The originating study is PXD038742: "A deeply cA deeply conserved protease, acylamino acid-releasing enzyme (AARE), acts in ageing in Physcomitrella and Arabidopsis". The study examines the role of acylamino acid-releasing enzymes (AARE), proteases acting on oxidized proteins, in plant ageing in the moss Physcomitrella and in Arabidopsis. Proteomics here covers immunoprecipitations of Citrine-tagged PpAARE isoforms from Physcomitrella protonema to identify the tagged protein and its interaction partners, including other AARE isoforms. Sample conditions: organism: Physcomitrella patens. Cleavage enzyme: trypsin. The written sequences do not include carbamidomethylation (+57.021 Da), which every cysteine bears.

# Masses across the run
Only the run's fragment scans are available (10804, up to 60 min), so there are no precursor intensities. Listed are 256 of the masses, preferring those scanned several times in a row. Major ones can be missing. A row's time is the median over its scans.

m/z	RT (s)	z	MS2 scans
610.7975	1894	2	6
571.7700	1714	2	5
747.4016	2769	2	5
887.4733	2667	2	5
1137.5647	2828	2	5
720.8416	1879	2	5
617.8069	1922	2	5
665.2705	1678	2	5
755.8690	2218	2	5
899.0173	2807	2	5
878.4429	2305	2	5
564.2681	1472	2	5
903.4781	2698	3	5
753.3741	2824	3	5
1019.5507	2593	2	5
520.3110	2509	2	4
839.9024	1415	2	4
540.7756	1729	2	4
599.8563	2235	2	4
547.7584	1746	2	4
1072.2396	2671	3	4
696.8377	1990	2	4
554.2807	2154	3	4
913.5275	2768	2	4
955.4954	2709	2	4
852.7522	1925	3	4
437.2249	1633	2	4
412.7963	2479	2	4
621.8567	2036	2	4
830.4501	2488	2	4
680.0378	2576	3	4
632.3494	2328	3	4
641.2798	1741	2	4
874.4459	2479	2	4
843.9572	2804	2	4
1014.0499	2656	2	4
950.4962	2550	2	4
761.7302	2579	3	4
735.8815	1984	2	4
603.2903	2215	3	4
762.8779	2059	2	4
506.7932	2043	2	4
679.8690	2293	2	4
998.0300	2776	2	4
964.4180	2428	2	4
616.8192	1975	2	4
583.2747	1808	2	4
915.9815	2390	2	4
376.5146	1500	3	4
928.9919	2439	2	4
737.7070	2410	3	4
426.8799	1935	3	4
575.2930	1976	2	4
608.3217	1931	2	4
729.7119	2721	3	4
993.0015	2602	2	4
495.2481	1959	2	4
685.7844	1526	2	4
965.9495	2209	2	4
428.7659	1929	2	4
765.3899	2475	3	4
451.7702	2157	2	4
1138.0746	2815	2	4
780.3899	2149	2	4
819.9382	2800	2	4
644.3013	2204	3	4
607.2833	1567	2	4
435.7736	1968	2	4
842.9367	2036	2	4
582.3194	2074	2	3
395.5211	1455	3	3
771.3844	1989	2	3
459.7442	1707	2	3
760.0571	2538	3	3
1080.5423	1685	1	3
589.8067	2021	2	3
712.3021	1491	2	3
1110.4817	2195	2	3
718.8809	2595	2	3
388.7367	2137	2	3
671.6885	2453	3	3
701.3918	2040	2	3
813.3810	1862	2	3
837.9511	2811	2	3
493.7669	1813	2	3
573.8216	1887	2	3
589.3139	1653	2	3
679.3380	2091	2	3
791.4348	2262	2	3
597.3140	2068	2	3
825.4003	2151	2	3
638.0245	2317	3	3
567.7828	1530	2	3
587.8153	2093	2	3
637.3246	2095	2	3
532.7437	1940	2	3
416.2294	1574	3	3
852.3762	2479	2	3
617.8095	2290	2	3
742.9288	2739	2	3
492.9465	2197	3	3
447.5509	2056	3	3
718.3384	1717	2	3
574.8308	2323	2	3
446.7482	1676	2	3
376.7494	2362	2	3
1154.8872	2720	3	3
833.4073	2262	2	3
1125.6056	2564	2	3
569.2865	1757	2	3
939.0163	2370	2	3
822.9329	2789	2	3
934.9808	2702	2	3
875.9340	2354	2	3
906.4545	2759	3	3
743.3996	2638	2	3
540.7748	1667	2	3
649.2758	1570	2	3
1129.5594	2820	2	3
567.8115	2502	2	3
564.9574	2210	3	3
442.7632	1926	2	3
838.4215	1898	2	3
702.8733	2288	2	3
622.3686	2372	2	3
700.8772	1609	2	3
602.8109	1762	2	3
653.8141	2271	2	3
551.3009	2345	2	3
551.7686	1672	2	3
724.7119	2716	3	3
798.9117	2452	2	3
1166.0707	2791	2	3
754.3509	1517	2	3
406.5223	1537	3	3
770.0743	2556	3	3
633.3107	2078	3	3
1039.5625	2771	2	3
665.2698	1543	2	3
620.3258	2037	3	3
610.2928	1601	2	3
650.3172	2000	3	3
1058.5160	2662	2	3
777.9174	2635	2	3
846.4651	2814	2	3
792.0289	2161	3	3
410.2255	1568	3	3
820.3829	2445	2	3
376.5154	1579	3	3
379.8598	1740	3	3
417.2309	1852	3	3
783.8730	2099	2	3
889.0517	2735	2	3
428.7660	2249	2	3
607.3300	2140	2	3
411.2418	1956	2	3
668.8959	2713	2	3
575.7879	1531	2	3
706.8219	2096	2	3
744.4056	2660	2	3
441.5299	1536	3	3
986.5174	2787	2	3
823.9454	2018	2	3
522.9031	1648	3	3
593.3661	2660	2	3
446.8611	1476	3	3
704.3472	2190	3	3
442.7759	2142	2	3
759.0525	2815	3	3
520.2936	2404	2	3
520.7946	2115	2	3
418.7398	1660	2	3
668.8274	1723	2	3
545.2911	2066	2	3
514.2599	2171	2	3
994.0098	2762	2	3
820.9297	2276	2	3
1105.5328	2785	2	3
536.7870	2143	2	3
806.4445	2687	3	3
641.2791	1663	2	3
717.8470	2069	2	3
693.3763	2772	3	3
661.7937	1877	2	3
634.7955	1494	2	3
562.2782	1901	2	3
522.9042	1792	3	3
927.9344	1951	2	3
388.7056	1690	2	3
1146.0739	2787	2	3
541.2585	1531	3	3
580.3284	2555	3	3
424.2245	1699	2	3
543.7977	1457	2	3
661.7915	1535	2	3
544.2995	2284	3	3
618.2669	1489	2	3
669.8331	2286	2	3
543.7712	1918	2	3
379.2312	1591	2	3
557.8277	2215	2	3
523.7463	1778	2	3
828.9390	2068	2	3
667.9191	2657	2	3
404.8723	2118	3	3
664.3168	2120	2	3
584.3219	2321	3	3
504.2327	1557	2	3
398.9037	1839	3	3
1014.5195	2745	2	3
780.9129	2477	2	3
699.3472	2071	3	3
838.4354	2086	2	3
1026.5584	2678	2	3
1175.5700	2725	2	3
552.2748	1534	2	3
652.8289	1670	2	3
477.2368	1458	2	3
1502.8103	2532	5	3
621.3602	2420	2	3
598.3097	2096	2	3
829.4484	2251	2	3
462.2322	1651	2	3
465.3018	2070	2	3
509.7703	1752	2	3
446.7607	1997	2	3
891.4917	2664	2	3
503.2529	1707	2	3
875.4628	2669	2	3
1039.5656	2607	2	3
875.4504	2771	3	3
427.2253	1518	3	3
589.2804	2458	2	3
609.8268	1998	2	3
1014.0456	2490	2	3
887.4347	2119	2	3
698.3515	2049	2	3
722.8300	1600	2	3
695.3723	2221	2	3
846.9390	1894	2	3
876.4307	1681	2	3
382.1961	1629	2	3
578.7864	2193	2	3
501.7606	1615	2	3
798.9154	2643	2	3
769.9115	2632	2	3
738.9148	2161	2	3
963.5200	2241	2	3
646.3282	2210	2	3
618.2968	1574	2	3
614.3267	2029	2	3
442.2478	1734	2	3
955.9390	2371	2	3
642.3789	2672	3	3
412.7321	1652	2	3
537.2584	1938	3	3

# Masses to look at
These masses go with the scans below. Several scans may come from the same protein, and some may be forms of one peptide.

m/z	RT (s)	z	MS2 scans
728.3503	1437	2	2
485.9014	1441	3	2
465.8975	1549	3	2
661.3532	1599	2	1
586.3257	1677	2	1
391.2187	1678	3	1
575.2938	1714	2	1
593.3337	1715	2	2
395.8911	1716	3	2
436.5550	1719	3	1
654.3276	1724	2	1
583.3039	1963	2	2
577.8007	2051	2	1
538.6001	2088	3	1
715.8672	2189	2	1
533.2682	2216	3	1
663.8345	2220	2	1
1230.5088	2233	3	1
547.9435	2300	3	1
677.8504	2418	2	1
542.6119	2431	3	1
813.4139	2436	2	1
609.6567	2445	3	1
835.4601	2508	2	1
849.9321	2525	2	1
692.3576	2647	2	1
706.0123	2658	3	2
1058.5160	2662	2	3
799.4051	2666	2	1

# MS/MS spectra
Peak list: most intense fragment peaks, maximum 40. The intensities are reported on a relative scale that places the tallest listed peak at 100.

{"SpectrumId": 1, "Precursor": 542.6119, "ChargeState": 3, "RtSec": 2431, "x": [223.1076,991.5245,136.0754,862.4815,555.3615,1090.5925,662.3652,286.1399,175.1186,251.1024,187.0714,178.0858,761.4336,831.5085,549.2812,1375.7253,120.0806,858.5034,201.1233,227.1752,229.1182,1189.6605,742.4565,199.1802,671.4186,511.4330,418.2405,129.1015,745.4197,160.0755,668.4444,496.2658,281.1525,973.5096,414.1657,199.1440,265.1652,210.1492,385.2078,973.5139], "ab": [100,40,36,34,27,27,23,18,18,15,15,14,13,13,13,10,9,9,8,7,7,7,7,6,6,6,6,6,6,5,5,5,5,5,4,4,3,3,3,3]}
First choice: SYGEVVETVIMKDR
Confidence in the match: secure
Next best: none
From: RRM domain-containing protein (A0A7I4D7I8, Physcomitrium patens)
Peak labels:
  175.1186 y1
  418.2405 y3
  549.2812 y4
  662.3652 y5
  761.4336 y6
  862.4815 y7
  991.5245 y8
  496.2658 y8(2+)
  1090.5925 y9
  1189.6605 y10
  1375.7253 y12
  251.1024 b2
  973.5139 y8-H2O
  223.1076 a2
  187.0714 int(GE)
  199.1440 int(VV)
  201.1233 int(TV)
  229.1182 int(EV)
  286.1399 int(GEV)
  385.2078 int(GEVV)
  136.0754 Y immonium
Likely interfering peptide: SYYIPAVLR (2+), giving b3 414.1657, y5 555.3615, y6 668.4444, y7 831.5085

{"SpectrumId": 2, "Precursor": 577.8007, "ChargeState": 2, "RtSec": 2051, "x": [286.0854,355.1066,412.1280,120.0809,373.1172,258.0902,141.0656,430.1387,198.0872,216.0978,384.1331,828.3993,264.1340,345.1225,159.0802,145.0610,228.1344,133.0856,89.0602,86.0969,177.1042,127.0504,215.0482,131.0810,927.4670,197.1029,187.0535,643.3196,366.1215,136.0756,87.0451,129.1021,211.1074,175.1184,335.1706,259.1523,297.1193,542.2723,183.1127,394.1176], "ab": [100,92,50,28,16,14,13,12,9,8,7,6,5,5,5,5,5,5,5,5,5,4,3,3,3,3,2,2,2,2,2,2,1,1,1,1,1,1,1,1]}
First choice: LNVGQTGFYR
Confidence in the match: probable
Next best: none
From: Aminopeptidase (LOC112296078, A9TQY2, Physcomitrium patens)
Peak labels:
  175.1184 y1
  542.2723 y4
  643.3196 y5
  828.3993 y7
  927.4670 y8
  228.1344 b2
  211.1074 b2-NH3
  86.0969 L/I immonium
  120.0809 F immonium
  136.0756 Y immonium

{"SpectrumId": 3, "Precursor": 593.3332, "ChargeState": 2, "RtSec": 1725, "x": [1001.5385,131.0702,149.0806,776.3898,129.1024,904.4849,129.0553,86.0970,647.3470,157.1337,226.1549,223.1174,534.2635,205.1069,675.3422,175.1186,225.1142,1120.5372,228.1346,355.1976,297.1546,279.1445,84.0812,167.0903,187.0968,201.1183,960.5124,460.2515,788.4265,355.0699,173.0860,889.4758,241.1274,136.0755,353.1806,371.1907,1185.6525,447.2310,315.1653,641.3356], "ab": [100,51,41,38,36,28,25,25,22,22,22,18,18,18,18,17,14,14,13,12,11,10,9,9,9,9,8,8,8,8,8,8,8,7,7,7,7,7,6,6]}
First choice: AIPKELSAGSGR
Confidence in the match: secure
Next best: none
From: a variant or close relative of RRM domain-containing protein (A0A7I4D7I8, Physcomitrium patens)
Peak labels:
  175.1186 y1
  447.2310 y5
  534.2635 y6
  647.3470 y7
  776.3898 y8
  904.4849 y9
  1001.5385 y10
  157.1337 a2
  1185.6525 precursor
  355.1976 int(PKE)
  84.0812 K-NH3 immonium
  86.0970 L/I immonium

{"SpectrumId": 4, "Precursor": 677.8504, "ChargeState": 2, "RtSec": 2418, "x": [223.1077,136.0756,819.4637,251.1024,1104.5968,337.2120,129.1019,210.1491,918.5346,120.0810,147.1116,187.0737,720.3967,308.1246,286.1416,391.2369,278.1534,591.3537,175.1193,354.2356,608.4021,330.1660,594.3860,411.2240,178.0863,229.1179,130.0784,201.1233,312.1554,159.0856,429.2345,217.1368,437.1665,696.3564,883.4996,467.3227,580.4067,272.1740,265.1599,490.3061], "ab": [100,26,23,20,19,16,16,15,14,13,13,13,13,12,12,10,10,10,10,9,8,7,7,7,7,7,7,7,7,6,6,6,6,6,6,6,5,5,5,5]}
Relative to scan 1, the neutral mass is about 271.13 Da lighter. Recurring here: scan 1's b2. Shifted by that mass: that scan's y3 to 147.1116 (y1 here), y4 to 278.1534 (y2 here), y5 to 391.2369 (y3 here), y6 to 490.3061 (y4 here), y7 to 591.3537 (y5 here).
First choice: SYGEVVETVIMK
Confidence in the match: secure
Next best: none
From: RRM domain-containing protein (A0A7I4D7I8, Physcomitrium patens)
Peak labels:
  147.1116 y1
  278.1534 y2
  391.2369 y3
  490.3061 y4
  591.3537 y5
  720.3967 y6
  819.4637 y7
  918.5346 y8
  1104.5968 y10
  251.1024 b2
  308.1246 b3
  437.1665 b4
  129.1019 y1-H2O
  223.1077 a2
  201.1233 int(TV)
  229.1179 int(EV)
  286.1416 int(GEV)
  312.1554 int(VET-H2O)
  330.1660 int(VET)
  429.2345 int(VVET)
  136.0756 Y immonium

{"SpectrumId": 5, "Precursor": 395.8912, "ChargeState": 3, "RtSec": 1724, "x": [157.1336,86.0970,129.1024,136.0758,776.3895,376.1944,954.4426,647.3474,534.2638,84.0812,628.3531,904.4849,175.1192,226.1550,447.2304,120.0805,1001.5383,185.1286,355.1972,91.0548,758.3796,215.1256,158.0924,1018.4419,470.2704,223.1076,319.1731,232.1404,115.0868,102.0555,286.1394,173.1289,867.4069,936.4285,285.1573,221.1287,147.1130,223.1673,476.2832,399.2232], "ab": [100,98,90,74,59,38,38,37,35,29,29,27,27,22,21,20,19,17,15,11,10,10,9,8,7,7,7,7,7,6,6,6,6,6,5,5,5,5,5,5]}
Same neutral mass as scan 3, at another charge and at about the same time. Recurring here: scan 3's y1, y5, y6, y7, y8, y9 and y10.
First choice: AIPKELSAGSGR
Confidence in the match: secure
Next best: none
From: a variant or close relative of RRM domain-containing protein (A0A7I4D7I8, Physcomitrium patens)
Peak labels:
  175.1192 y1
  232.1404 y2
  319.1731 y3
  376.1944 y4
  447.2304 y5
  534.2638 y6
  647.3474 y7
  776.3895 y8
  904.4849 y9
  1001.5383 y10
  185.1286 b2
  158.0924 y1-NH3
  758.3796 y8-H2O
  157.1336 a2
  226.1550 int(PK)
  355.1972 int(PKE)
  84.0812 K-NH3 immonium
  86.0970 L/I immonium
  102.0555 E immonium

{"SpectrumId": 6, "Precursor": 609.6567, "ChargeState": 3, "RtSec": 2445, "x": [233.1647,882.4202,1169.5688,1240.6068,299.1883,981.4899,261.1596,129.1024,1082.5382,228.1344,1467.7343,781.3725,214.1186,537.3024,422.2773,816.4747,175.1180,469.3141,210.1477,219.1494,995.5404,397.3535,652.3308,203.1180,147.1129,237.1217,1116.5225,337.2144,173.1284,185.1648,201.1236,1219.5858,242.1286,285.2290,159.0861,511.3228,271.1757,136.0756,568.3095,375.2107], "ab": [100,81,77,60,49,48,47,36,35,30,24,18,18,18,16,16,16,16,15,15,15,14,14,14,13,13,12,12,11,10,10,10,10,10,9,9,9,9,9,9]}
First choice: IFVGGLASTVTEDDFKK
Confidence in the match: secure
Next best: none
From: RRM domain-containing protein (A0A7I4D7I8, Physcomitrium patens)
Peak labels:
  147.1129 y1
  422.2773 y3
  537.3024 y4
  652.3308 y5
  781.3725 y6
  882.4202 y7
  981.4899 y8
  1082.5382 y9
  1169.5688 y10
  1240.6068 y11
  1467.7343 y14
  261.1596 b2
  129.1024 y1-H2O
  233.1647 a2
  173.1284 int(TV-CO)
  201.1236 int(TV)
  214.1186 int(VGG)
  228.1344 int(GGL)

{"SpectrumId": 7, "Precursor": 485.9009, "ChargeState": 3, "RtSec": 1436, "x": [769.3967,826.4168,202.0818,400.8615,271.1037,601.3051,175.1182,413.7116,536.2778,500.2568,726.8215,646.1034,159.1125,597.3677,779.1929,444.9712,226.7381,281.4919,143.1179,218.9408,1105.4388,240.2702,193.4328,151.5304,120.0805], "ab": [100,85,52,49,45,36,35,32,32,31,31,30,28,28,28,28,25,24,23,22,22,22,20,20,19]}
First choice: SNSVGGQGPATSHTR
Confidence in the match: probable
Next best: none
From: RRM domain-containing protein (A0A7I4D7I8, Physcomitrium patens)
Peak labels:
  175.1182 y1
  500.2568 y4
  601.3051 y5
  769.3967 y7
  826.4168 y8
  413.7116 y8(2+)
  202.0818 b2
  271.1037 b3-H2O

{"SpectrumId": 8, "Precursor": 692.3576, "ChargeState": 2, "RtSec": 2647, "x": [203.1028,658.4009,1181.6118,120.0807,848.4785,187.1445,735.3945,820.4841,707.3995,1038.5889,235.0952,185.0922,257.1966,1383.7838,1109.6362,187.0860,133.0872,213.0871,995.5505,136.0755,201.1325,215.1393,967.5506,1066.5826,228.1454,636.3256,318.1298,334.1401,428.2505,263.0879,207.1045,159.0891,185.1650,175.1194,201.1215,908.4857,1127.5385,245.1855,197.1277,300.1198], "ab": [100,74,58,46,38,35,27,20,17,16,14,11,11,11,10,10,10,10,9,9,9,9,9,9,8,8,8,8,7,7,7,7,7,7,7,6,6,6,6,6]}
First choice: ARGFGFVIFADPS
Confidence in the match: secure
Next best: none
From: RRM domain-containing protein (A0A7I4D7I8, Physcomitrium patens)
Peak labels:
  203.1028 y2
  318.1298 y3
  228.1454 b2
  636.3256 b6
  735.3945 b7
  848.4785 b8
  995.5505 b9
  1066.5826 b10
  1181.6118 b11
  185.0922 y2-H2O
  300.1198 y3-H2O
  707.3995 a7
  820.4841 a8
  967.5506 a9
  1038.5889 a10
  213.0871 int(DP)
  334.1401 int(FAD)
  120.0807 F immonium

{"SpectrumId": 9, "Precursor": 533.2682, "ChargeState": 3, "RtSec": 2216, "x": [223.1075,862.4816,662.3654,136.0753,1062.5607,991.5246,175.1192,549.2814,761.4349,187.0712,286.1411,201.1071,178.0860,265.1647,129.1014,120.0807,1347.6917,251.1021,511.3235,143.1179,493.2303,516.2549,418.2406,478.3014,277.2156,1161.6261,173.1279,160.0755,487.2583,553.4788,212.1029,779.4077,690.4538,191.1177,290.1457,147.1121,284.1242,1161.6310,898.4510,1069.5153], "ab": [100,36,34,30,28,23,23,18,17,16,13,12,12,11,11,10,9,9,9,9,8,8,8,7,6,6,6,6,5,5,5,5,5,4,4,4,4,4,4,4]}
First choice: SYGEVAETVIMKDR
Confidence in the match: secure
Next best: none
From: a variant or close relative of RRM domain-containing protein (A0A7I4D7I8, Physcomitrium patens)
Peak labels:
  175.1192 y1
  290.1457 y2
  418.2406 y3
  549.2814 y4
  662.3654 y5
  761.4349 y6
  862.4816 y7
  991.5246 y8
  1062.5607 y9
  1161.6310 y10
  1347.6917 y12
  251.1021 b2
  487.2583 y8-H2O(2+)
  223.1075 a2
  187.0712 int(GE)
  286.1411 int(GEV)
  136.0753 Y immonium

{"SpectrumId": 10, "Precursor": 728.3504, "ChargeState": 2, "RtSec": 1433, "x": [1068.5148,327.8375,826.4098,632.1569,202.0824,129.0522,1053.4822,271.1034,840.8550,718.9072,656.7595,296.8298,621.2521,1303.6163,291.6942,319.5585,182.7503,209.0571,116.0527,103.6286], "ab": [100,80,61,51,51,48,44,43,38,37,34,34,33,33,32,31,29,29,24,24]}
First choice: SNSVGGQGPATSHTR
Confidence in the match: uncertain
Next best: none
From: RRM domain-containing protein (A0A7I4D7I8, Physcomitrium patens), if the peptide is right
Peak labels:
  826.4098 y8
  1068.5148 y11
  202.0824 b2
  271.1034 b3-H2O

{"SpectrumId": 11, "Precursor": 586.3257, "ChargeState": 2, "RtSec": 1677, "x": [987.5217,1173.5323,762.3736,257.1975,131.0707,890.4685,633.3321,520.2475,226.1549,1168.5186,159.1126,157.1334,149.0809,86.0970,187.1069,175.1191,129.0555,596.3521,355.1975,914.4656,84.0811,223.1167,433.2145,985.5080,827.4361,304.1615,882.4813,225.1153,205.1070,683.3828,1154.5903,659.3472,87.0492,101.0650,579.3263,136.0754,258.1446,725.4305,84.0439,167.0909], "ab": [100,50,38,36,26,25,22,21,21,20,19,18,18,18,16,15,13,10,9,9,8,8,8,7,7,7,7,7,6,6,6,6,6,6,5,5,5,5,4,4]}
First choice: AIPKELSGGSGR
Confidence in the match: secure
Next best: none
From: RRM domain-containing protein (A0A7I4D7I8, Physcomitrium patens)
Peak labels:
  175.1191 y1
  433.2145 y5
  520.2475 y6
  633.3321 y7
  762.3736 y8
  890.4685 y9
  987.5217 y10
  157.1334 a2
  226.1549 int(PK)
  258.1446 int(KE)
  355.1975 int(PKE)
  84.0439 E-H2O immonium
  84.0811 K-NH3 immonium
  86.0970 L/I immonium

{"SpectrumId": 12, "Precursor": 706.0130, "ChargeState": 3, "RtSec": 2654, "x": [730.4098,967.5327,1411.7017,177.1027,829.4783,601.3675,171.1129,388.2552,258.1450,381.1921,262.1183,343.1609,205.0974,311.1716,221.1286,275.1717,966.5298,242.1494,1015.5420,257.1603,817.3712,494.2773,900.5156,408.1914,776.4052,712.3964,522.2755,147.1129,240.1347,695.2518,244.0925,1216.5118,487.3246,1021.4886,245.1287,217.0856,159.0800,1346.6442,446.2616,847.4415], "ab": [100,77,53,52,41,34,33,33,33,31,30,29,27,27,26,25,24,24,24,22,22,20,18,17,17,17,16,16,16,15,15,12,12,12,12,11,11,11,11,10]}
First choice: GFGFITFDSEDAVENVIQK
Confidence in the match: secure
Next best: none
From: RRM domain-containing protein (A0A7I4D7I8, Physcomitrium patens)
Peak labels:
  147.1129 y1
  275.1717 y2
  388.2552 y3
  487.3246 y4
  601.3675 y5
  730.4098 y6
  829.4783 y7
  900.5156 y8
  1015.5420 y9
  1346.6442 y12
  205.0974 b2
  262.1183 b3
  522.2755 b5
  1216.5118 b11
  257.1603 y2-H2O
  258.1450 y2-NH3
  712.3964 y6-H2O
  1021.4886 y18-NH3(2+)
  177.1027 a2
  494.2773 a5
  171.1129 int(AV)
  242.1494 int(IQ)
  244.0925 int(EN)
  343.1609 int(VEN)

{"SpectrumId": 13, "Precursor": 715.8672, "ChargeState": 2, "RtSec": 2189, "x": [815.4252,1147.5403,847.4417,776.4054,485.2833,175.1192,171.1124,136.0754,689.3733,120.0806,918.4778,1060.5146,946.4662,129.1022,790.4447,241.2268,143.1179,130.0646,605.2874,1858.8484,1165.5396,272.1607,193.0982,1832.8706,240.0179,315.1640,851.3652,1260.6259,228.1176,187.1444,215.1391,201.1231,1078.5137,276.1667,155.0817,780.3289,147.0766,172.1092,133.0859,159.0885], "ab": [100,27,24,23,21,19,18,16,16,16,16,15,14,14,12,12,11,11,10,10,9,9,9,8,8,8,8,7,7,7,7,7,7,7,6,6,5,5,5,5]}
First choice: VALSNMPIAEETR
Confidence in the match: secure
Next best: none
From: Aminopeptidase (LOC112296078, A9TQY2, Physcomitrium patens)
Peak labels:
  175.1192 y1
  276.1667 y2
  605.2874 y5
  815.4252 y7
  946.4662 y8
  1060.5146 y9
  1147.5403 y10
  1260.6259 y11
  171.1124 b2
  143.1179 a2
  201.1231 int(LS)
  272.1607 int(ALS)
  315.1640 int(LSN)

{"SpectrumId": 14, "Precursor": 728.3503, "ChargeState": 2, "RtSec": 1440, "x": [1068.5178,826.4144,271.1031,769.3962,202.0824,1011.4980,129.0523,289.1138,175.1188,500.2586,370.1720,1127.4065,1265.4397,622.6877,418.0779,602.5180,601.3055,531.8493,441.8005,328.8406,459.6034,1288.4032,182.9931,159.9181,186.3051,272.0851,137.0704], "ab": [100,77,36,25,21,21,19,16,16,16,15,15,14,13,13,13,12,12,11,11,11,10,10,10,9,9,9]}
The same neutral mass as scan 7, at another charge and at about the same time. The peaks in common include that scan's b2, y1, y4, y5, y7 and y8.
First choice: SNSVGGQGPATSHTR
Confidence in the match: secure
Next best: none
From: RRM domain-containing protein (A0A7I4D7I8, Physcomitrium patens)
Peak labels:
  175.1188 y1
  500.2586 y4
  601.3055 y5
  769.3962 y7
  826.4144 y8
  1011.4980 y10
  1068.5178 y11
  202.0824 b2
  289.1138 b3
  271.1031 b3-H2O
  272.0851 b3-NH3
  370.1720 b4-H2O

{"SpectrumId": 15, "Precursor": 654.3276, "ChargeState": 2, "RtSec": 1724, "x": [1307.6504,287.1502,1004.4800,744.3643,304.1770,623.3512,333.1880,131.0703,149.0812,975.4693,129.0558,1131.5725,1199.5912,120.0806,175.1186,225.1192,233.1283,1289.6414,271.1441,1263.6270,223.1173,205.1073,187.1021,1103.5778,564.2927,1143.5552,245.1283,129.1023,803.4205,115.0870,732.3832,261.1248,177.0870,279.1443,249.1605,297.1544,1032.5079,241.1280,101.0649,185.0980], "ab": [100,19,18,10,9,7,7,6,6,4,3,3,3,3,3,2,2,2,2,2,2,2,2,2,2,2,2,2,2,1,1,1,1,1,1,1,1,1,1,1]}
First choice: FRPYPAAGDRTG
Confidence in the match: secure
Next best: none
From: RRM domain-containing protein (A0A7I4D7I8, Physcomitrium patens)
Peak labels:
  177.0870 y2
  333.1880 y3
  744.3643 y8
  1004.4800 y10
  304.1770 b2
  564.2927 b4
  732.3832 b6
  803.4205 b7
  975.4693 b9
  1131.5725 b10
  1143.5552 y11-NH3
  287.1502 b2-NH3
  1103.5778 a10
  1307.6504 precursor
  297.1544 int(PAAG)
  120.0806 F immonium

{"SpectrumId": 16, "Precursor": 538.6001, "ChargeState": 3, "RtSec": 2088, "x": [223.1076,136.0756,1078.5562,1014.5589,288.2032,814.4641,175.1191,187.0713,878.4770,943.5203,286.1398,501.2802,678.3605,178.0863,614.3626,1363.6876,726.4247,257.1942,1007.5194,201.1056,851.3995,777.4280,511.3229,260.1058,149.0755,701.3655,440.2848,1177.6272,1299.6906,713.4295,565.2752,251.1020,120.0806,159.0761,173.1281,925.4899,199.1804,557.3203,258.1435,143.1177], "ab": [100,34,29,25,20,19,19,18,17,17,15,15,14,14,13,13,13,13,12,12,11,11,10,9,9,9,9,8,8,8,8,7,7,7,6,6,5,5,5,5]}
Relative to scan 9, the neutral mass is about 16.00 Da heavier. Recurring here: that scan's b2 and y1. Moved by the same mass: scan 9's y4 to 565.2752, y5 to 678.3605, y6 to 777.4280, y7 to 878.4770, y8 to 1007.5194.
First choice: SYGEVAETVIM[Oxidation]KDR
Confidence in the match: secure
Next best: none
From: a variant or close relative of RRM domain-containing protein (A0A7I4D7I8, Physcomitrium patens)
Peak labels:
  175.1191 y1
  565.2752 y4
  678.3605 y5
  777.4280 y6
  878.4770 y7
  1007.5194 y8
  1078.5562 y9
  1177.6272 y10
  1363.6876 y12
  251.1020 b2
  501.2802 y4-CH4SO
  614.3626 y5-CH4SO
  713.4295 y6-CH4SO
  943.5203 y8-CH4SO
  1014.5589 y9-CH4SO
  1299.6906 y12-CH4SO
  223.1076 a2
  159.0761 int(GE-CO)
  187.0713 int(GE)
  286.1398 int(GEV)
  136.0756 Y immonium

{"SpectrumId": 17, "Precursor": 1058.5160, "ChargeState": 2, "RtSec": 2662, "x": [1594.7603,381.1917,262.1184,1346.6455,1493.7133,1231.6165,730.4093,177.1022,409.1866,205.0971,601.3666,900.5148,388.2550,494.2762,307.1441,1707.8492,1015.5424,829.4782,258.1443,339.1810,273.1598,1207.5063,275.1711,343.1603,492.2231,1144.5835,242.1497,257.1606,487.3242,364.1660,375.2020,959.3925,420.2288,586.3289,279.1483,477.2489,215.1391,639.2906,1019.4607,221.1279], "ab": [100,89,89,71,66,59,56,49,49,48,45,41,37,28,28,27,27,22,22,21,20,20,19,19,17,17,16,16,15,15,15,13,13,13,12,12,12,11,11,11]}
Same neutral mass as scan 12, in a different charge state and at about the same time. Shared peaks include scan 12's y3, y4, y5, y6, y7, y8, y9 and y12.
First choice: GFGFITFDSEDAVENVIQK
Confidence in the match: secure
Next best: none
From: RRM domain-containing protein (A0A7I4D7I8, Physcomitrium patens)
Peak labels:
  275.1711 y2
  388.2550 y3
  487.3242 y4
  601.3666 y5
  730.4093 y6
  829.4782 y7
  900.5148 y8
  1015.5424 y9
  1144.5835 y10
  1231.6165 y11
  1346.6455 y12
  1493.7133 y13
  1594.7603 y14
  1707.8492 y15
  205.0971 b2
  262.1184 b3
  409.1866 b4
  257.1606 y2-H2O
  258.1443 y2-NH3
  177.1022 a2
  381.1917 a4
  215.1391 int(IT)
  242.1497 int(IQ)
  343.1603 int(VEN)

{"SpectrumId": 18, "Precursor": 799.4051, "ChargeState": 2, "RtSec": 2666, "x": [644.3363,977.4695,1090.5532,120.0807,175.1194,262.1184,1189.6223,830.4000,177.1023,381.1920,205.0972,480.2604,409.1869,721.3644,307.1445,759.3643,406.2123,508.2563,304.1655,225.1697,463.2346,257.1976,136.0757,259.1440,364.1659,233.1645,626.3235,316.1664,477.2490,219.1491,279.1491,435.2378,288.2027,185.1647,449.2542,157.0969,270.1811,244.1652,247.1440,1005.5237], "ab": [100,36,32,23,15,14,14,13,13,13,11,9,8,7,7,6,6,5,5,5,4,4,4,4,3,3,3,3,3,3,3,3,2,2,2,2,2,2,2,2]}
First choice: GFGFVIFADPSVADR
Confidence in the match: secure
Next best: none
From: RRM domain-containing protein (A0A7I4D7I8, Physcomitrium patens)
Peak labels:
  175.1194 y1
  644.3363 y6
  759.3643 y7
  830.4000 y8
  977.4695 y9
  1090.5532 y10
  1189.6223 y11
  205.0972 b2
  262.1184 b3
  409.1869 b4
  508.2563 b5
  626.3235 y6-H2O
  177.1023 a2
  381.1920 a4
  480.2604 a5
  219.1491 int(FV-CO)
  247.1440 int(FV)
  304.1655 int(GFV)
  120.0807 F immonium

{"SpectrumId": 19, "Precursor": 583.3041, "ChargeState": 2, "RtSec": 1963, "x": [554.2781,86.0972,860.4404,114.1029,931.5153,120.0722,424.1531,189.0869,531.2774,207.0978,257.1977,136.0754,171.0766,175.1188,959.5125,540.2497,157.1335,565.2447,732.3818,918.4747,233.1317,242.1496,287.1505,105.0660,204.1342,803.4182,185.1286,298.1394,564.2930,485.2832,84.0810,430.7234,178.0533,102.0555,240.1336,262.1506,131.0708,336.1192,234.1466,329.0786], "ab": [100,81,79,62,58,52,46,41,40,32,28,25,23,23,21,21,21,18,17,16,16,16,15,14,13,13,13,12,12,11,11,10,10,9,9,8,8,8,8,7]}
First choice: FRPYPAAGVST
Confidence in the match: secure
Next best: none
From: a variant or close relative of RRM domain-containing protein (A0A7I4D7I8, Physcomitrium patens)
Peak labels:
  207.0978 y2
  564.2930 b4
  732.3818 b6
  803.4182 b7
  860.4404 b8
  430.7234 b8(2+)
  959.5125 b9
  102.0555 y1-H2O
  189.0869 y2-H2O
  287.1505 b2-NH3
  931.5153 a9
  240.1336 int(PAA)
  136.0754 Y immonium

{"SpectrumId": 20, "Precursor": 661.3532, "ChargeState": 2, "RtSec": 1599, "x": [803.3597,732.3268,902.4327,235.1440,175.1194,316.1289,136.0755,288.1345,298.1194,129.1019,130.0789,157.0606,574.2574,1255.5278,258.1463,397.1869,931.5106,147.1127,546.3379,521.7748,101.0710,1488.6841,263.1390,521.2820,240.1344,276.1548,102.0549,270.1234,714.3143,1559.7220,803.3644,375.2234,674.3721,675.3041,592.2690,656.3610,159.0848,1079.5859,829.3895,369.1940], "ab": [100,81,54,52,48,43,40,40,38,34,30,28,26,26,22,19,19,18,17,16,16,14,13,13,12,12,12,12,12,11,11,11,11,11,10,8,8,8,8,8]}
First choice: YVQKEEGIVEK
Confidence in the match: secure
Next best: none
From: Aminopeptidase (LOC112296078, A9TQY2, Physcomitrium patens)
Peak labels:
  147.1127 y1
  276.1548 y2
  375.2234 y3
  674.3721 y6
  931.5106 y8
  263.1390 b2
  129.1019 y1-H2O
  258.1463 y2-H2O
  656.3610 y6-H2O
  521.2820 y9-H2O(2+)
  521.7748 y9-NH3(2+)
  235.1440 a2
  101.0710 Q immonium
  102.0549 E immonium
  136.0755 Y immonium

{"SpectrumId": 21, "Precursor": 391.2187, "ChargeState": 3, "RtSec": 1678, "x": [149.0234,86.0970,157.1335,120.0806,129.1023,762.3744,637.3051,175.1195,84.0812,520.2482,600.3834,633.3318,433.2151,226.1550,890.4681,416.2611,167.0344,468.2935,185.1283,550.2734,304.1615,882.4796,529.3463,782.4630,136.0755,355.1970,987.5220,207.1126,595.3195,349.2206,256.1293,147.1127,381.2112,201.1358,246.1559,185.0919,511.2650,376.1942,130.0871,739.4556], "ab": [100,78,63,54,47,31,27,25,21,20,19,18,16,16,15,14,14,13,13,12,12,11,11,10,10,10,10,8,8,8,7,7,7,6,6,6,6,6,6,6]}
Same neutral mass as scan 11, at another charge and at about the same time. Recurring here: scan 11's y1, y5, y6, y7, y8, y9 and y10.
First choice: AIPKELSGGSGR
Confidence in the match: secure
Next best: none
From: RRM domain-containing protein (A0A7I4D7I8, Physcomitrium patens)
Peak labels:
  175.1195 y1
  376.1942 y4
  433.2151 y5
  520.2482 y6
  633.3318 y7
  762.3744 y8
  890.4681 y9
  987.5220 y10
  185.1283 b2
  157.1335 a2
  355.1970 int(PKE)
  84.0812 K-NH3 immonium
  86.0970 L/I immonium

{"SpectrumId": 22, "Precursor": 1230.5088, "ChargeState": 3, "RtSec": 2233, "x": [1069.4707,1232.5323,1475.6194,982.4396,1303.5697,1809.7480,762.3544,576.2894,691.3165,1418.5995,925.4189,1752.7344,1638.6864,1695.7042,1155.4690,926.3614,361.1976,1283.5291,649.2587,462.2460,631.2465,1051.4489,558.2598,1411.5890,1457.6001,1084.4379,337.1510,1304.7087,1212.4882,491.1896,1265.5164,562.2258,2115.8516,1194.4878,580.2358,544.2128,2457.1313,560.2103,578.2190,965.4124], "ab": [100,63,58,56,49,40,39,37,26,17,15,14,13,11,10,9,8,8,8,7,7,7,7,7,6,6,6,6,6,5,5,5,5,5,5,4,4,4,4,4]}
First choice: GSGYGSSAGGYGTAGAGAGSGSYGGGYGDAYSGYADNTWR
Confidence in the match: probable
Next best: none
From: RRM domain-containing protein (A0A7I4D7I8, Physcomitrium patens)
Peak labels:
  361.1976 y2
  462.2460 y3
  576.2894 y4
  691.3165 y5
  762.3544 y6
  925.4189 y7
  982.4396 y8
  1069.4707 y9
  1232.5323 y10
  1303.5697 y11
  1418.5995 y12
  1475.6194 y13
  1638.6864 y14
  1695.7042 y15
  1752.7344 y16
  1809.7480 y17
  965.4124 y8-NH3
  1457.6001 y13-H2O
  491.1896 b6-H2O
  578.2190 b7-H2O
  649.2587 b8-H2O
  926.3614 b11-H2O
  1084.4379 b13-H2O
  1155.4690 b14-H2O
  1212.4882 b15-H2O
  1283.5291 b16-H2O
  1411.5890 b18-H2O

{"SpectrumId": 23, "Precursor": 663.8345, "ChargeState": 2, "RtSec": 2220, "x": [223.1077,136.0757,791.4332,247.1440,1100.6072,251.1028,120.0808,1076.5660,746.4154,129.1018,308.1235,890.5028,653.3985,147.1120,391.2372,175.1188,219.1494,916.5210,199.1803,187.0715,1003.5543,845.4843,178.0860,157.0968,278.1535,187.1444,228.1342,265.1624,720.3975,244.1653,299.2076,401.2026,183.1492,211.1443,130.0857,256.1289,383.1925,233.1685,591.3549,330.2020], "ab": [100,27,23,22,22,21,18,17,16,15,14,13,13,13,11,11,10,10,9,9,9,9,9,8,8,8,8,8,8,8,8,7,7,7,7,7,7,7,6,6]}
Against scan 9, the neutral mass is about 271.13 Da lighter. Shared peaks include scan 9's b2. Shifted by that mass: that scan's y3 to 147.1120 (y1 here), y4 to 278.1535 (y2 here), y5 to 391.2372 (y3 here), y7 to 591.3549 (y5 here), y8 to 720.3975 (y6 here).
First choice: SYGEVAETVIMK
Confidence in the match: secure
Next best: none
From: a variant or close relative of RRM domain-containing protein (A0A7I4D7I8, Physcomitrium patens)
Peak labels:
  147.1120 y1
  278.1535 y2
  391.2372 y3
  591.3549 y5
  720.3975 y6
  791.4332 y7
  890.5028 y8
  1076.5660 y10
  251.1028 b2
  308.1235 b3
  129.1018 y1-H2O
  130.0857 y1-NH3
  223.1077 a2
  187.0715 int(GE)
  401.2026 int(VAET)
  136.0757 Y immonium
Likely interfering peptide: IIPSAVSNVSLAR (2+), giving y1 175.1188, y7 746.4154, y8 845.4843, y9 916.5210, y10 1003.5543, y11 1100.6072

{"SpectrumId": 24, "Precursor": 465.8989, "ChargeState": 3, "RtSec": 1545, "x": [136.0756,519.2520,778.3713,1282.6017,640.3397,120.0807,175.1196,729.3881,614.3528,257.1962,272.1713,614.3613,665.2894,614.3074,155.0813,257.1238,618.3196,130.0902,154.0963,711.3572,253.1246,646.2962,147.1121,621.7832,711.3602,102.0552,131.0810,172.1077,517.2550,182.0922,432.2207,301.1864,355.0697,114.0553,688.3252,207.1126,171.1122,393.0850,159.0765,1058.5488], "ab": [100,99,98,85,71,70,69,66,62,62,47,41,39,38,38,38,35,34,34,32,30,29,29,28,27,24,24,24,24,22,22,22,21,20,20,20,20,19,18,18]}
First choice: IYRETDVSQER
Confidence in the match: secure
Next best: none
From: Aminopeptidase (LOC112296078, A9TQY2, Physcomitrium patens)
Peak labels:
  175.1196 y1
  432.2207 y3
  519.2520 y4
  618.3196 y5
  1282.6017 y10
  778.3713 b6
  102.0552 E immonium
  136.0756 Y immonium

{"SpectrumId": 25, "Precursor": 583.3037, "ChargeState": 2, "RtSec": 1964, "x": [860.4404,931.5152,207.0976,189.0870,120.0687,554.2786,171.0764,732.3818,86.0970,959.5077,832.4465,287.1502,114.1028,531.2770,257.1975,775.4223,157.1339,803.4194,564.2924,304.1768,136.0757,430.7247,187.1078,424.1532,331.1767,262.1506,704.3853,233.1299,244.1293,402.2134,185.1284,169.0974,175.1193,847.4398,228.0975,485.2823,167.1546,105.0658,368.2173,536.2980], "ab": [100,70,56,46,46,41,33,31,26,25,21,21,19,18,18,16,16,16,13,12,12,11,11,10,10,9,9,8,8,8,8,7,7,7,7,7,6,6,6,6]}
Same precursor as scan 19 and at about the same time. Recurring here: scan 19's b4, b6, b7, b8, b8(2+), b9 and y2.
First choice: FRPYPAAGVST
Confidence in the match: secure
Next best: none
From: a variant or close relative of RRM domain-containing protein (A0A7I4D7I8, Physcomitrium patens)
Peak labels:
  207.0976 y2
  304.1768 b2
  564.2924 b4
  331.1767 b5(2+)
  732.3818 b6
  803.4194 b7
  402.2134 b7(2+)
  860.4404 b8
  430.7247 b8(2+)
  959.5077 b9
  189.0870 y2-H2O
  287.1502 b2-NH3
  536.2980 a4
  704.3853 a6
  775.4223 a7
  832.4465 a8
  931.5152 a9
  169.0974 int(PA)
  187.1078 int(VS)
  244.1293 int(GVS)
  136.0757 Y immonium

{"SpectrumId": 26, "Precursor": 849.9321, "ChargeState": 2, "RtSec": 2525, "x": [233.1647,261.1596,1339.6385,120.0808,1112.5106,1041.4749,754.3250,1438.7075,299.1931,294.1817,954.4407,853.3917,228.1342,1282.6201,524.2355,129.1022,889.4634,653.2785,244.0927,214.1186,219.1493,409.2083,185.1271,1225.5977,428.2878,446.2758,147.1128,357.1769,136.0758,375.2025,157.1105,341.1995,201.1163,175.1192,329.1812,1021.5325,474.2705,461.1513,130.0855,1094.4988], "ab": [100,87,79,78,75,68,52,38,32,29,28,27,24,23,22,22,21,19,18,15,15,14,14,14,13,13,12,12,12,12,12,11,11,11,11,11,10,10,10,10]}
Compared with scan 6, the neutral mass is about 128.10 Da lighter. The peaks in common include scan 6's b2 and y1. Shifted by that mass: that scan's y3 to 294.1817 (y2 here), y4 to 409.2083 (y3 here), y5 to 524.2355 (y4 here), y6 to 653.2785 (y5 here), y7 to 754.3250 (y6 here).
First choice: IFVGGLASTVTEDDFK
Confidence in the match: secure
Next best: none
From: RRM domain-containing protein (A0A7I4D7I8, Physcomitrium patens)
Peak labels:
  147.1128 y1
  294.1817 y2
  409.2083 y3
  524.2355 y4
  653.2785 y5
  754.3250 y6
  853.3917 y7
  954.4407 y8
  1041.4749 y9
  1112.5106 y10
  1225.5977 y11
  1282.6201 y12
  1339.6385 y13
  1438.7075 y14
  261.1596 b2
  474.2705 b5
  129.1022 y1-H2O
  130.0855 y1-NH3
  1094.4988 y10-H2O
  233.1647 a2
  446.2758 a5
  185.1271 int(LA)
  214.1186 int(VGG)
  228.1342 int(GGL)
  329.1812 int(GLAS)
  461.1513 int(TEDD)
  120.0808 F immonium

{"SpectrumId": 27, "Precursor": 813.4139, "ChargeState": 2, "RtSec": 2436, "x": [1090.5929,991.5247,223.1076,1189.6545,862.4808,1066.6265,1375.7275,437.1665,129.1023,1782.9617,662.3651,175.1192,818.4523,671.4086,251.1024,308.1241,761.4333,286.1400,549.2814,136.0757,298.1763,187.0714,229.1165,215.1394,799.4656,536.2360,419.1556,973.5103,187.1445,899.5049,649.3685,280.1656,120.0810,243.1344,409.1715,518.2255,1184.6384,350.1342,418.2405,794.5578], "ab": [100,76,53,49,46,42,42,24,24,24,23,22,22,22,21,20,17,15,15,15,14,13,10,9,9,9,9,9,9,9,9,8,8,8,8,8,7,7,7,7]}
The same neutral mass as scan 1, in a different charge state and at about the same time. Recurring here: scan 1's y4, y5, y6, y7, y8, y9, y10 and y12.
First choice: SYGEVVETVIMKDR
Confidence in the match: secure
Next best: none
From: RRM domain-containing protein (A0A7I4D7I8, Physcomitrium patens)
Peak labels:
  175.1192 y1
  418.2405 y3
  549.2814 y4
  662.3651 y5
  761.4333 y6
  862.4808 y7
  991.5247 y8
  1090.5929 y9
  1189.6545 y10
  1375.7275 y12
  251.1024 b2
  308.1241 b3
  437.1665 b4
  536.2360 b5
  973.5103 y8-H2O
  419.1556 b4-H2O
  518.2255 b5-H2O
  223.1076 a2
  409.1715 a4
  187.0714 int(GE)
  229.1165 int(EV)
  286.1400 int(GEV)
  350.1342 int(YGE)
  136.0757 Y immonium

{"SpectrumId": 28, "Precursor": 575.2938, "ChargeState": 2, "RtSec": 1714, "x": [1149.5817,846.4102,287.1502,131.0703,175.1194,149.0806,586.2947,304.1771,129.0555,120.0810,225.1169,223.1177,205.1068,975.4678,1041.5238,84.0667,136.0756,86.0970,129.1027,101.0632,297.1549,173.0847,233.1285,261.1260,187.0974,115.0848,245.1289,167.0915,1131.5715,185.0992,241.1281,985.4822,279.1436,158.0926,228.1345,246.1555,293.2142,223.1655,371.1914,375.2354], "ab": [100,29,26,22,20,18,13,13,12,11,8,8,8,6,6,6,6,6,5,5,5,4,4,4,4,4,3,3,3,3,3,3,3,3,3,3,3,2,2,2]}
Against scan 15, this peptide measures about 158.07 Da lighter. The peaks in common include scan 15's b2 and b9. Moved by the same mass: that scan's y3 to 175.1194 (y1 here), y8 to 586.2947 (y6 here), y10 to 846.4102 (y8 here).
First choice: FRPYPAAGDR
Confidence in the match: probable
Next best: none
From: RRM domain-containing protein (A0A7I4D7I8, Physcomitrium patens)
Peak labels:
  175.1194 y1
  586.2947 y6
  846.4102 y8
  304.1771 b2
  975.4678 b9
  158.0926 y1-NH3
  985.4822 y9-NH3
  287.1502 b2-NH3
  1149.5817 precursor
  297.1549 int(PAAG)
  120.0810 F immonium
  136.0756 Y immonium

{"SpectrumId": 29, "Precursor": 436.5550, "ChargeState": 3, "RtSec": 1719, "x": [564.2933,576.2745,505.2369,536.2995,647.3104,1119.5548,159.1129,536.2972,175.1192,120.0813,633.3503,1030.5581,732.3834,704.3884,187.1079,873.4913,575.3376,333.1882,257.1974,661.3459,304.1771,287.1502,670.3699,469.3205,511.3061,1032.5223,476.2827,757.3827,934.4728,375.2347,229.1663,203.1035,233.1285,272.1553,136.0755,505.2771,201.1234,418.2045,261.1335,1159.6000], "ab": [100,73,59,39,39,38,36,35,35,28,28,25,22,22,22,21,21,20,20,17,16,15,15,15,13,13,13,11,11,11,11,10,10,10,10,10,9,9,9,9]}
Same neutral mass as scan 15, in a different charge state and at about the same time. The peaks in common include scan 15's b2, b4, b6 and y3.
First choice: FRPYPAAGDRTG
Confidence in the match: secure
Next best: none
From: RRM domain-containing protein (A0A7I4D7I8, Physcomitrium patens)
Peak labels:
  333.1882 y3
  505.2369 y5
  576.2745 y6
  647.3104 y7
  304.1771 b2
  564.2933 b4
  661.3459 b5
  732.3834 b6
  287.1502 b2-NH3
  536.2995 a4
  633.3503 a5
  704.3884 a6
  120.0813 F immonium
  136.0755 Y immonium

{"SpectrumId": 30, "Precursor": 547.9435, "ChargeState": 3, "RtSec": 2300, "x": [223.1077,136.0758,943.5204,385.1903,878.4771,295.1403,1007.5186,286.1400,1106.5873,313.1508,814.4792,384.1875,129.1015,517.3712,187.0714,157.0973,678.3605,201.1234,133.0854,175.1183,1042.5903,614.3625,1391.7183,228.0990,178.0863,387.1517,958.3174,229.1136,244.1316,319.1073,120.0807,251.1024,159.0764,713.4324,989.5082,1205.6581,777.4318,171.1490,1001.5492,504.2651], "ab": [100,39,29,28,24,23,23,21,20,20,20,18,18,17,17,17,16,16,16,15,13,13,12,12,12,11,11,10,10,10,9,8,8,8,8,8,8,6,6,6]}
Relative to scan 1, this peptide measures about 15.99 Da heavier. The peaks in common include that scan's b2 and y1. Shifted by that mass, divided by the ion's charge: that scan's y5 to 678.3605, y6 to 777.4318, y7 to 878.4771, y8 to 1007.5186, y8(2+) to 504.2651.
First choice: SYGEVVETVIM[Oxidation]KDR
Confidence in the match: secure
Next best: none
From: RRM domain-containing protein (A0A7I4D7I8, Physcomitrium patens)
Peak labels:
  175.1183 y1
  678.3605 y5
  777.4318 y6
  878.4771 y7
  1007.5186 y8
  504.2651 y8(2+)
  1106.5873 y9
  1205.6581 y10
  1391.7183 y12
  251.1024 b2
  614.3625 y5-CH4SO
  713.4324 y6-CH4SO
  814.4792 y7-CH4SO
  943.5204 y8-CH4SO
  989.5082 y8-H2O
  1042.5903 y9-CH4SO
  223.1077 a2
  159.0764 int(GE-CO)
  187.0714 int(GE)
  201.1234 int(TV)
  244.1316 int(KD)
  286.1400 int(GEV)
  136.0758 Y immonium

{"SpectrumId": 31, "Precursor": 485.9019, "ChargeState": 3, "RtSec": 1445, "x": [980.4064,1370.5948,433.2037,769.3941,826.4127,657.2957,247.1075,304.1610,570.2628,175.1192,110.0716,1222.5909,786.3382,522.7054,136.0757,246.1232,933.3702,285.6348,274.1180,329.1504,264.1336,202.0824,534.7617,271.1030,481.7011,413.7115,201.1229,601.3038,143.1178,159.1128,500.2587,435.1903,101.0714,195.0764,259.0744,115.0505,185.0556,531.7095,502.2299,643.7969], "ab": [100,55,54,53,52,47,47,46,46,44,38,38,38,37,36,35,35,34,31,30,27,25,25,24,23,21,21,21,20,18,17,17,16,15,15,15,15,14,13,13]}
The same neutral mass as scan 14, in a different charge state and at about the same time. Shared peaks include that scan's b2, y1, y4, y5, y7 and y8.
First choice: SNSVGGQGPATSHTR
Confidence in the match: secure
Next best: none
From: RRM domain-containing protein (A0A7I4D7I8, Physcomitrium patens)
Peak labels:
  175.1192 y1
  500.2587 y4
  601.3038 y5
  769.3941 y7
  826.4127 y8
  413.7115 y8(2+)
  534.7617 y11(2+)
  202.0824 b2
  502.2299 b6
  185.0556 b2-NH3
  271.1030 b3-H2O
  101.0714 Q immonium
  110.0716 H immonium
Likely interfering peptide: QYVEM[Oxidation]ESHEER (3+), giving y2 304.1610, y3 433.2037, y4 570.2628, y5 657.2957, y6 786.3382, y7 933.3702

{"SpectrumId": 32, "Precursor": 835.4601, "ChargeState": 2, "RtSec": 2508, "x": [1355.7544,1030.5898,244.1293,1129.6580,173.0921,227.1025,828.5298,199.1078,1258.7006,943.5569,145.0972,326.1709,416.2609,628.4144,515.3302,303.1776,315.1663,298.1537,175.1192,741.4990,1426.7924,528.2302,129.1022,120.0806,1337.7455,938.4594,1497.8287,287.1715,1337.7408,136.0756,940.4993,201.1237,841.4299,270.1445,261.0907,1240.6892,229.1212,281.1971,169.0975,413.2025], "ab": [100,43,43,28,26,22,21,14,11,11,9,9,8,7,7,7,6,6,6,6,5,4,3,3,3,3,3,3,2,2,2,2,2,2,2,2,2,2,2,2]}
First choice: TAAAPEVSDSLLVIGAR
Confidence in the match: secure
Next best: none
From: Pre-mRNA-processing factor 17 (LOC112282433, A0A2K1KLB9, Physcomitrium patens)
Peak labels:
  175.1192 y1
  303.1776 y3
  416.2609 y4
  515.3302 y5
  628.4144 y6
  741.4990 y7
  828.5298 y8
  943.5569 y9
  1030.5898 y10
  1129.6580 y11
  1258.7006 y12
  1355.7544 y13
  1426.7924 y14
  1497.8287 y15
  173.0921 b2
  244.1293 b3
  315.1663 b4
  1240.6892 y12-H2O
  1337.7408 y13-H2O
  145.0972 a2
  287.1715 a4
  169.0975 int(AP)
  199.1078 int(PE-CO)
  201.1237 int(SL)
  227.1025 int(PE)
  326.1709 int(PEV)
  413.2025 int(PEVS)
  528.2302 int(PEVSD)

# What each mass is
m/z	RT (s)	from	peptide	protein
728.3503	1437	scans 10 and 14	SNSVGGQGPATSHTR	RRM domain-containing protein (A0A7I4D7I8)
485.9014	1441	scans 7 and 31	SNSVGGQGPATSHTR	RRM domain-containing protein (A0A7I4D7I8)
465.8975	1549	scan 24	IYRETDVSQER	Aminopeptidase (A9TQY2)
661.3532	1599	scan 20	YVQKEEGIVEK	Aminopeptidase (A9TQY2)
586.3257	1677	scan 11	AIPKELSGGSGR	RRM domain-containing protein (A0A7I4D7I8)
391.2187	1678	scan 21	AIPKELSGGSGR	RRM domain-containing protein (A0A7I4D7I8)
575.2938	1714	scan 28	FRPYPAAGDR	RRM domain-containing protein (A0A7I4D7I8)
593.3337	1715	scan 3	AIPKELSAGSGR	a variant or close relative of RRM domain-containing protein (A0A7I4D7I8)
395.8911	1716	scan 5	AIPKELSAGSGR	a variant or close relative of RRM domain-containing protein (A0A7I4D7I8)
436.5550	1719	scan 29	FRPYPAAGDRTG	RRM domain-containing protein (A0A7I4D7I8)
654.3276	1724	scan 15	FRPYPAAGDRTG	RRM domain-containing protein (A0A7I4D7I8)
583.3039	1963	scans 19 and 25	FRPYPAAGVST	a variant or close relative of RRM domain-containing protein (A0A7I4D7I8)
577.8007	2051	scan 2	LNVGQTGFYR	Aminopeptidase (A9TQY2)
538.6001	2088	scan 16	SYGEVAETVIM[Oxidation]KDR	a variant or close relative of RRM domain-containing protein (A0A7I4D7I8)
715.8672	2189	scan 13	VALSNMPIAEETR	Aminopeptidase (A9TQY2)
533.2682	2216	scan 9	SYGEVAETVIMKDR	a variant or close relative of RRM domain-containing protein (A0A7I4D7I8)
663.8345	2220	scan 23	SYGEVAETVIMK	a variant or close relative of RRM domain-containing protein (A0A7I4D7I8)
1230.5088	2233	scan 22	GSGYGSSAGGYGTAGAGAGSGSYGGGYGDAYSGYADNTWR	RRM domain-containing protein (A0A7I4D7I8)
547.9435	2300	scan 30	SYGEVVETVIM[Oxidation]KDR	RRM domain-containing protein (A0A7I4D7I8)
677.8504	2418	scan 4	SYGEVVETVIMK	RRM domain-containing protein (A0A7I4D7I8)
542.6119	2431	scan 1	SYGEVVETVIMKDR	RRM domain-containing protein (A0A7I4D7I8)
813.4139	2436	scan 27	SYGEVVETVIMKDR	RRM domain-containing protein (A0A7I4D7I8)
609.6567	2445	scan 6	IFVGGLASTVTEDDFKK	RRM domain-containing protein (A0A7I4D7I8)
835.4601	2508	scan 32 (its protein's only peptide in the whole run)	TAAAPEVSDSLLVIGAR	Pre-mRNA-processing factor 17 (A0A2K1KLB9) (rests on one peptide)
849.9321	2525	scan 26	IFVGGLASTVTEDDFK	RRM domain-containing protein (A0A7I4D7I8)
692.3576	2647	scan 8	ARGFGFVIFADPS	RRM domain-containing protein (A0A7I4D7I8)
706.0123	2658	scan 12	GFGFITFDSEDAVENVIQK	RRM domain-containing protein (A0A7I4D7I8)
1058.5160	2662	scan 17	GFGFITFDSEDAVENVIQK	RRM domain-containing protein (A0A7I4D7I8)
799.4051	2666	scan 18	GFGFVIFADPSVADR	RRM domain-containing protein (A0A7I4D7I8)

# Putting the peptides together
- Scans 1, 3, 4, 5, 6, 7, 8, 9, 11, 12, 14, 15, 16, 17, 18, 19, 21, 22, 23, 25, 26, 27, 28, 29, 30 and 31: 16 peptides of RRM domain-containing protein (A0A7I4D7I8, Physcomitrium patens) or of its close relatives. Scan 10 may belong here too.
- Scans 2, 13, 20 and 24: 4 peptides of Aminopeptidase (LOC112296078, A9TQY2, Physcomitrium patens). These scans cover residues 201-213, 579-588, 771-781 and 902-912 of its 918 residues.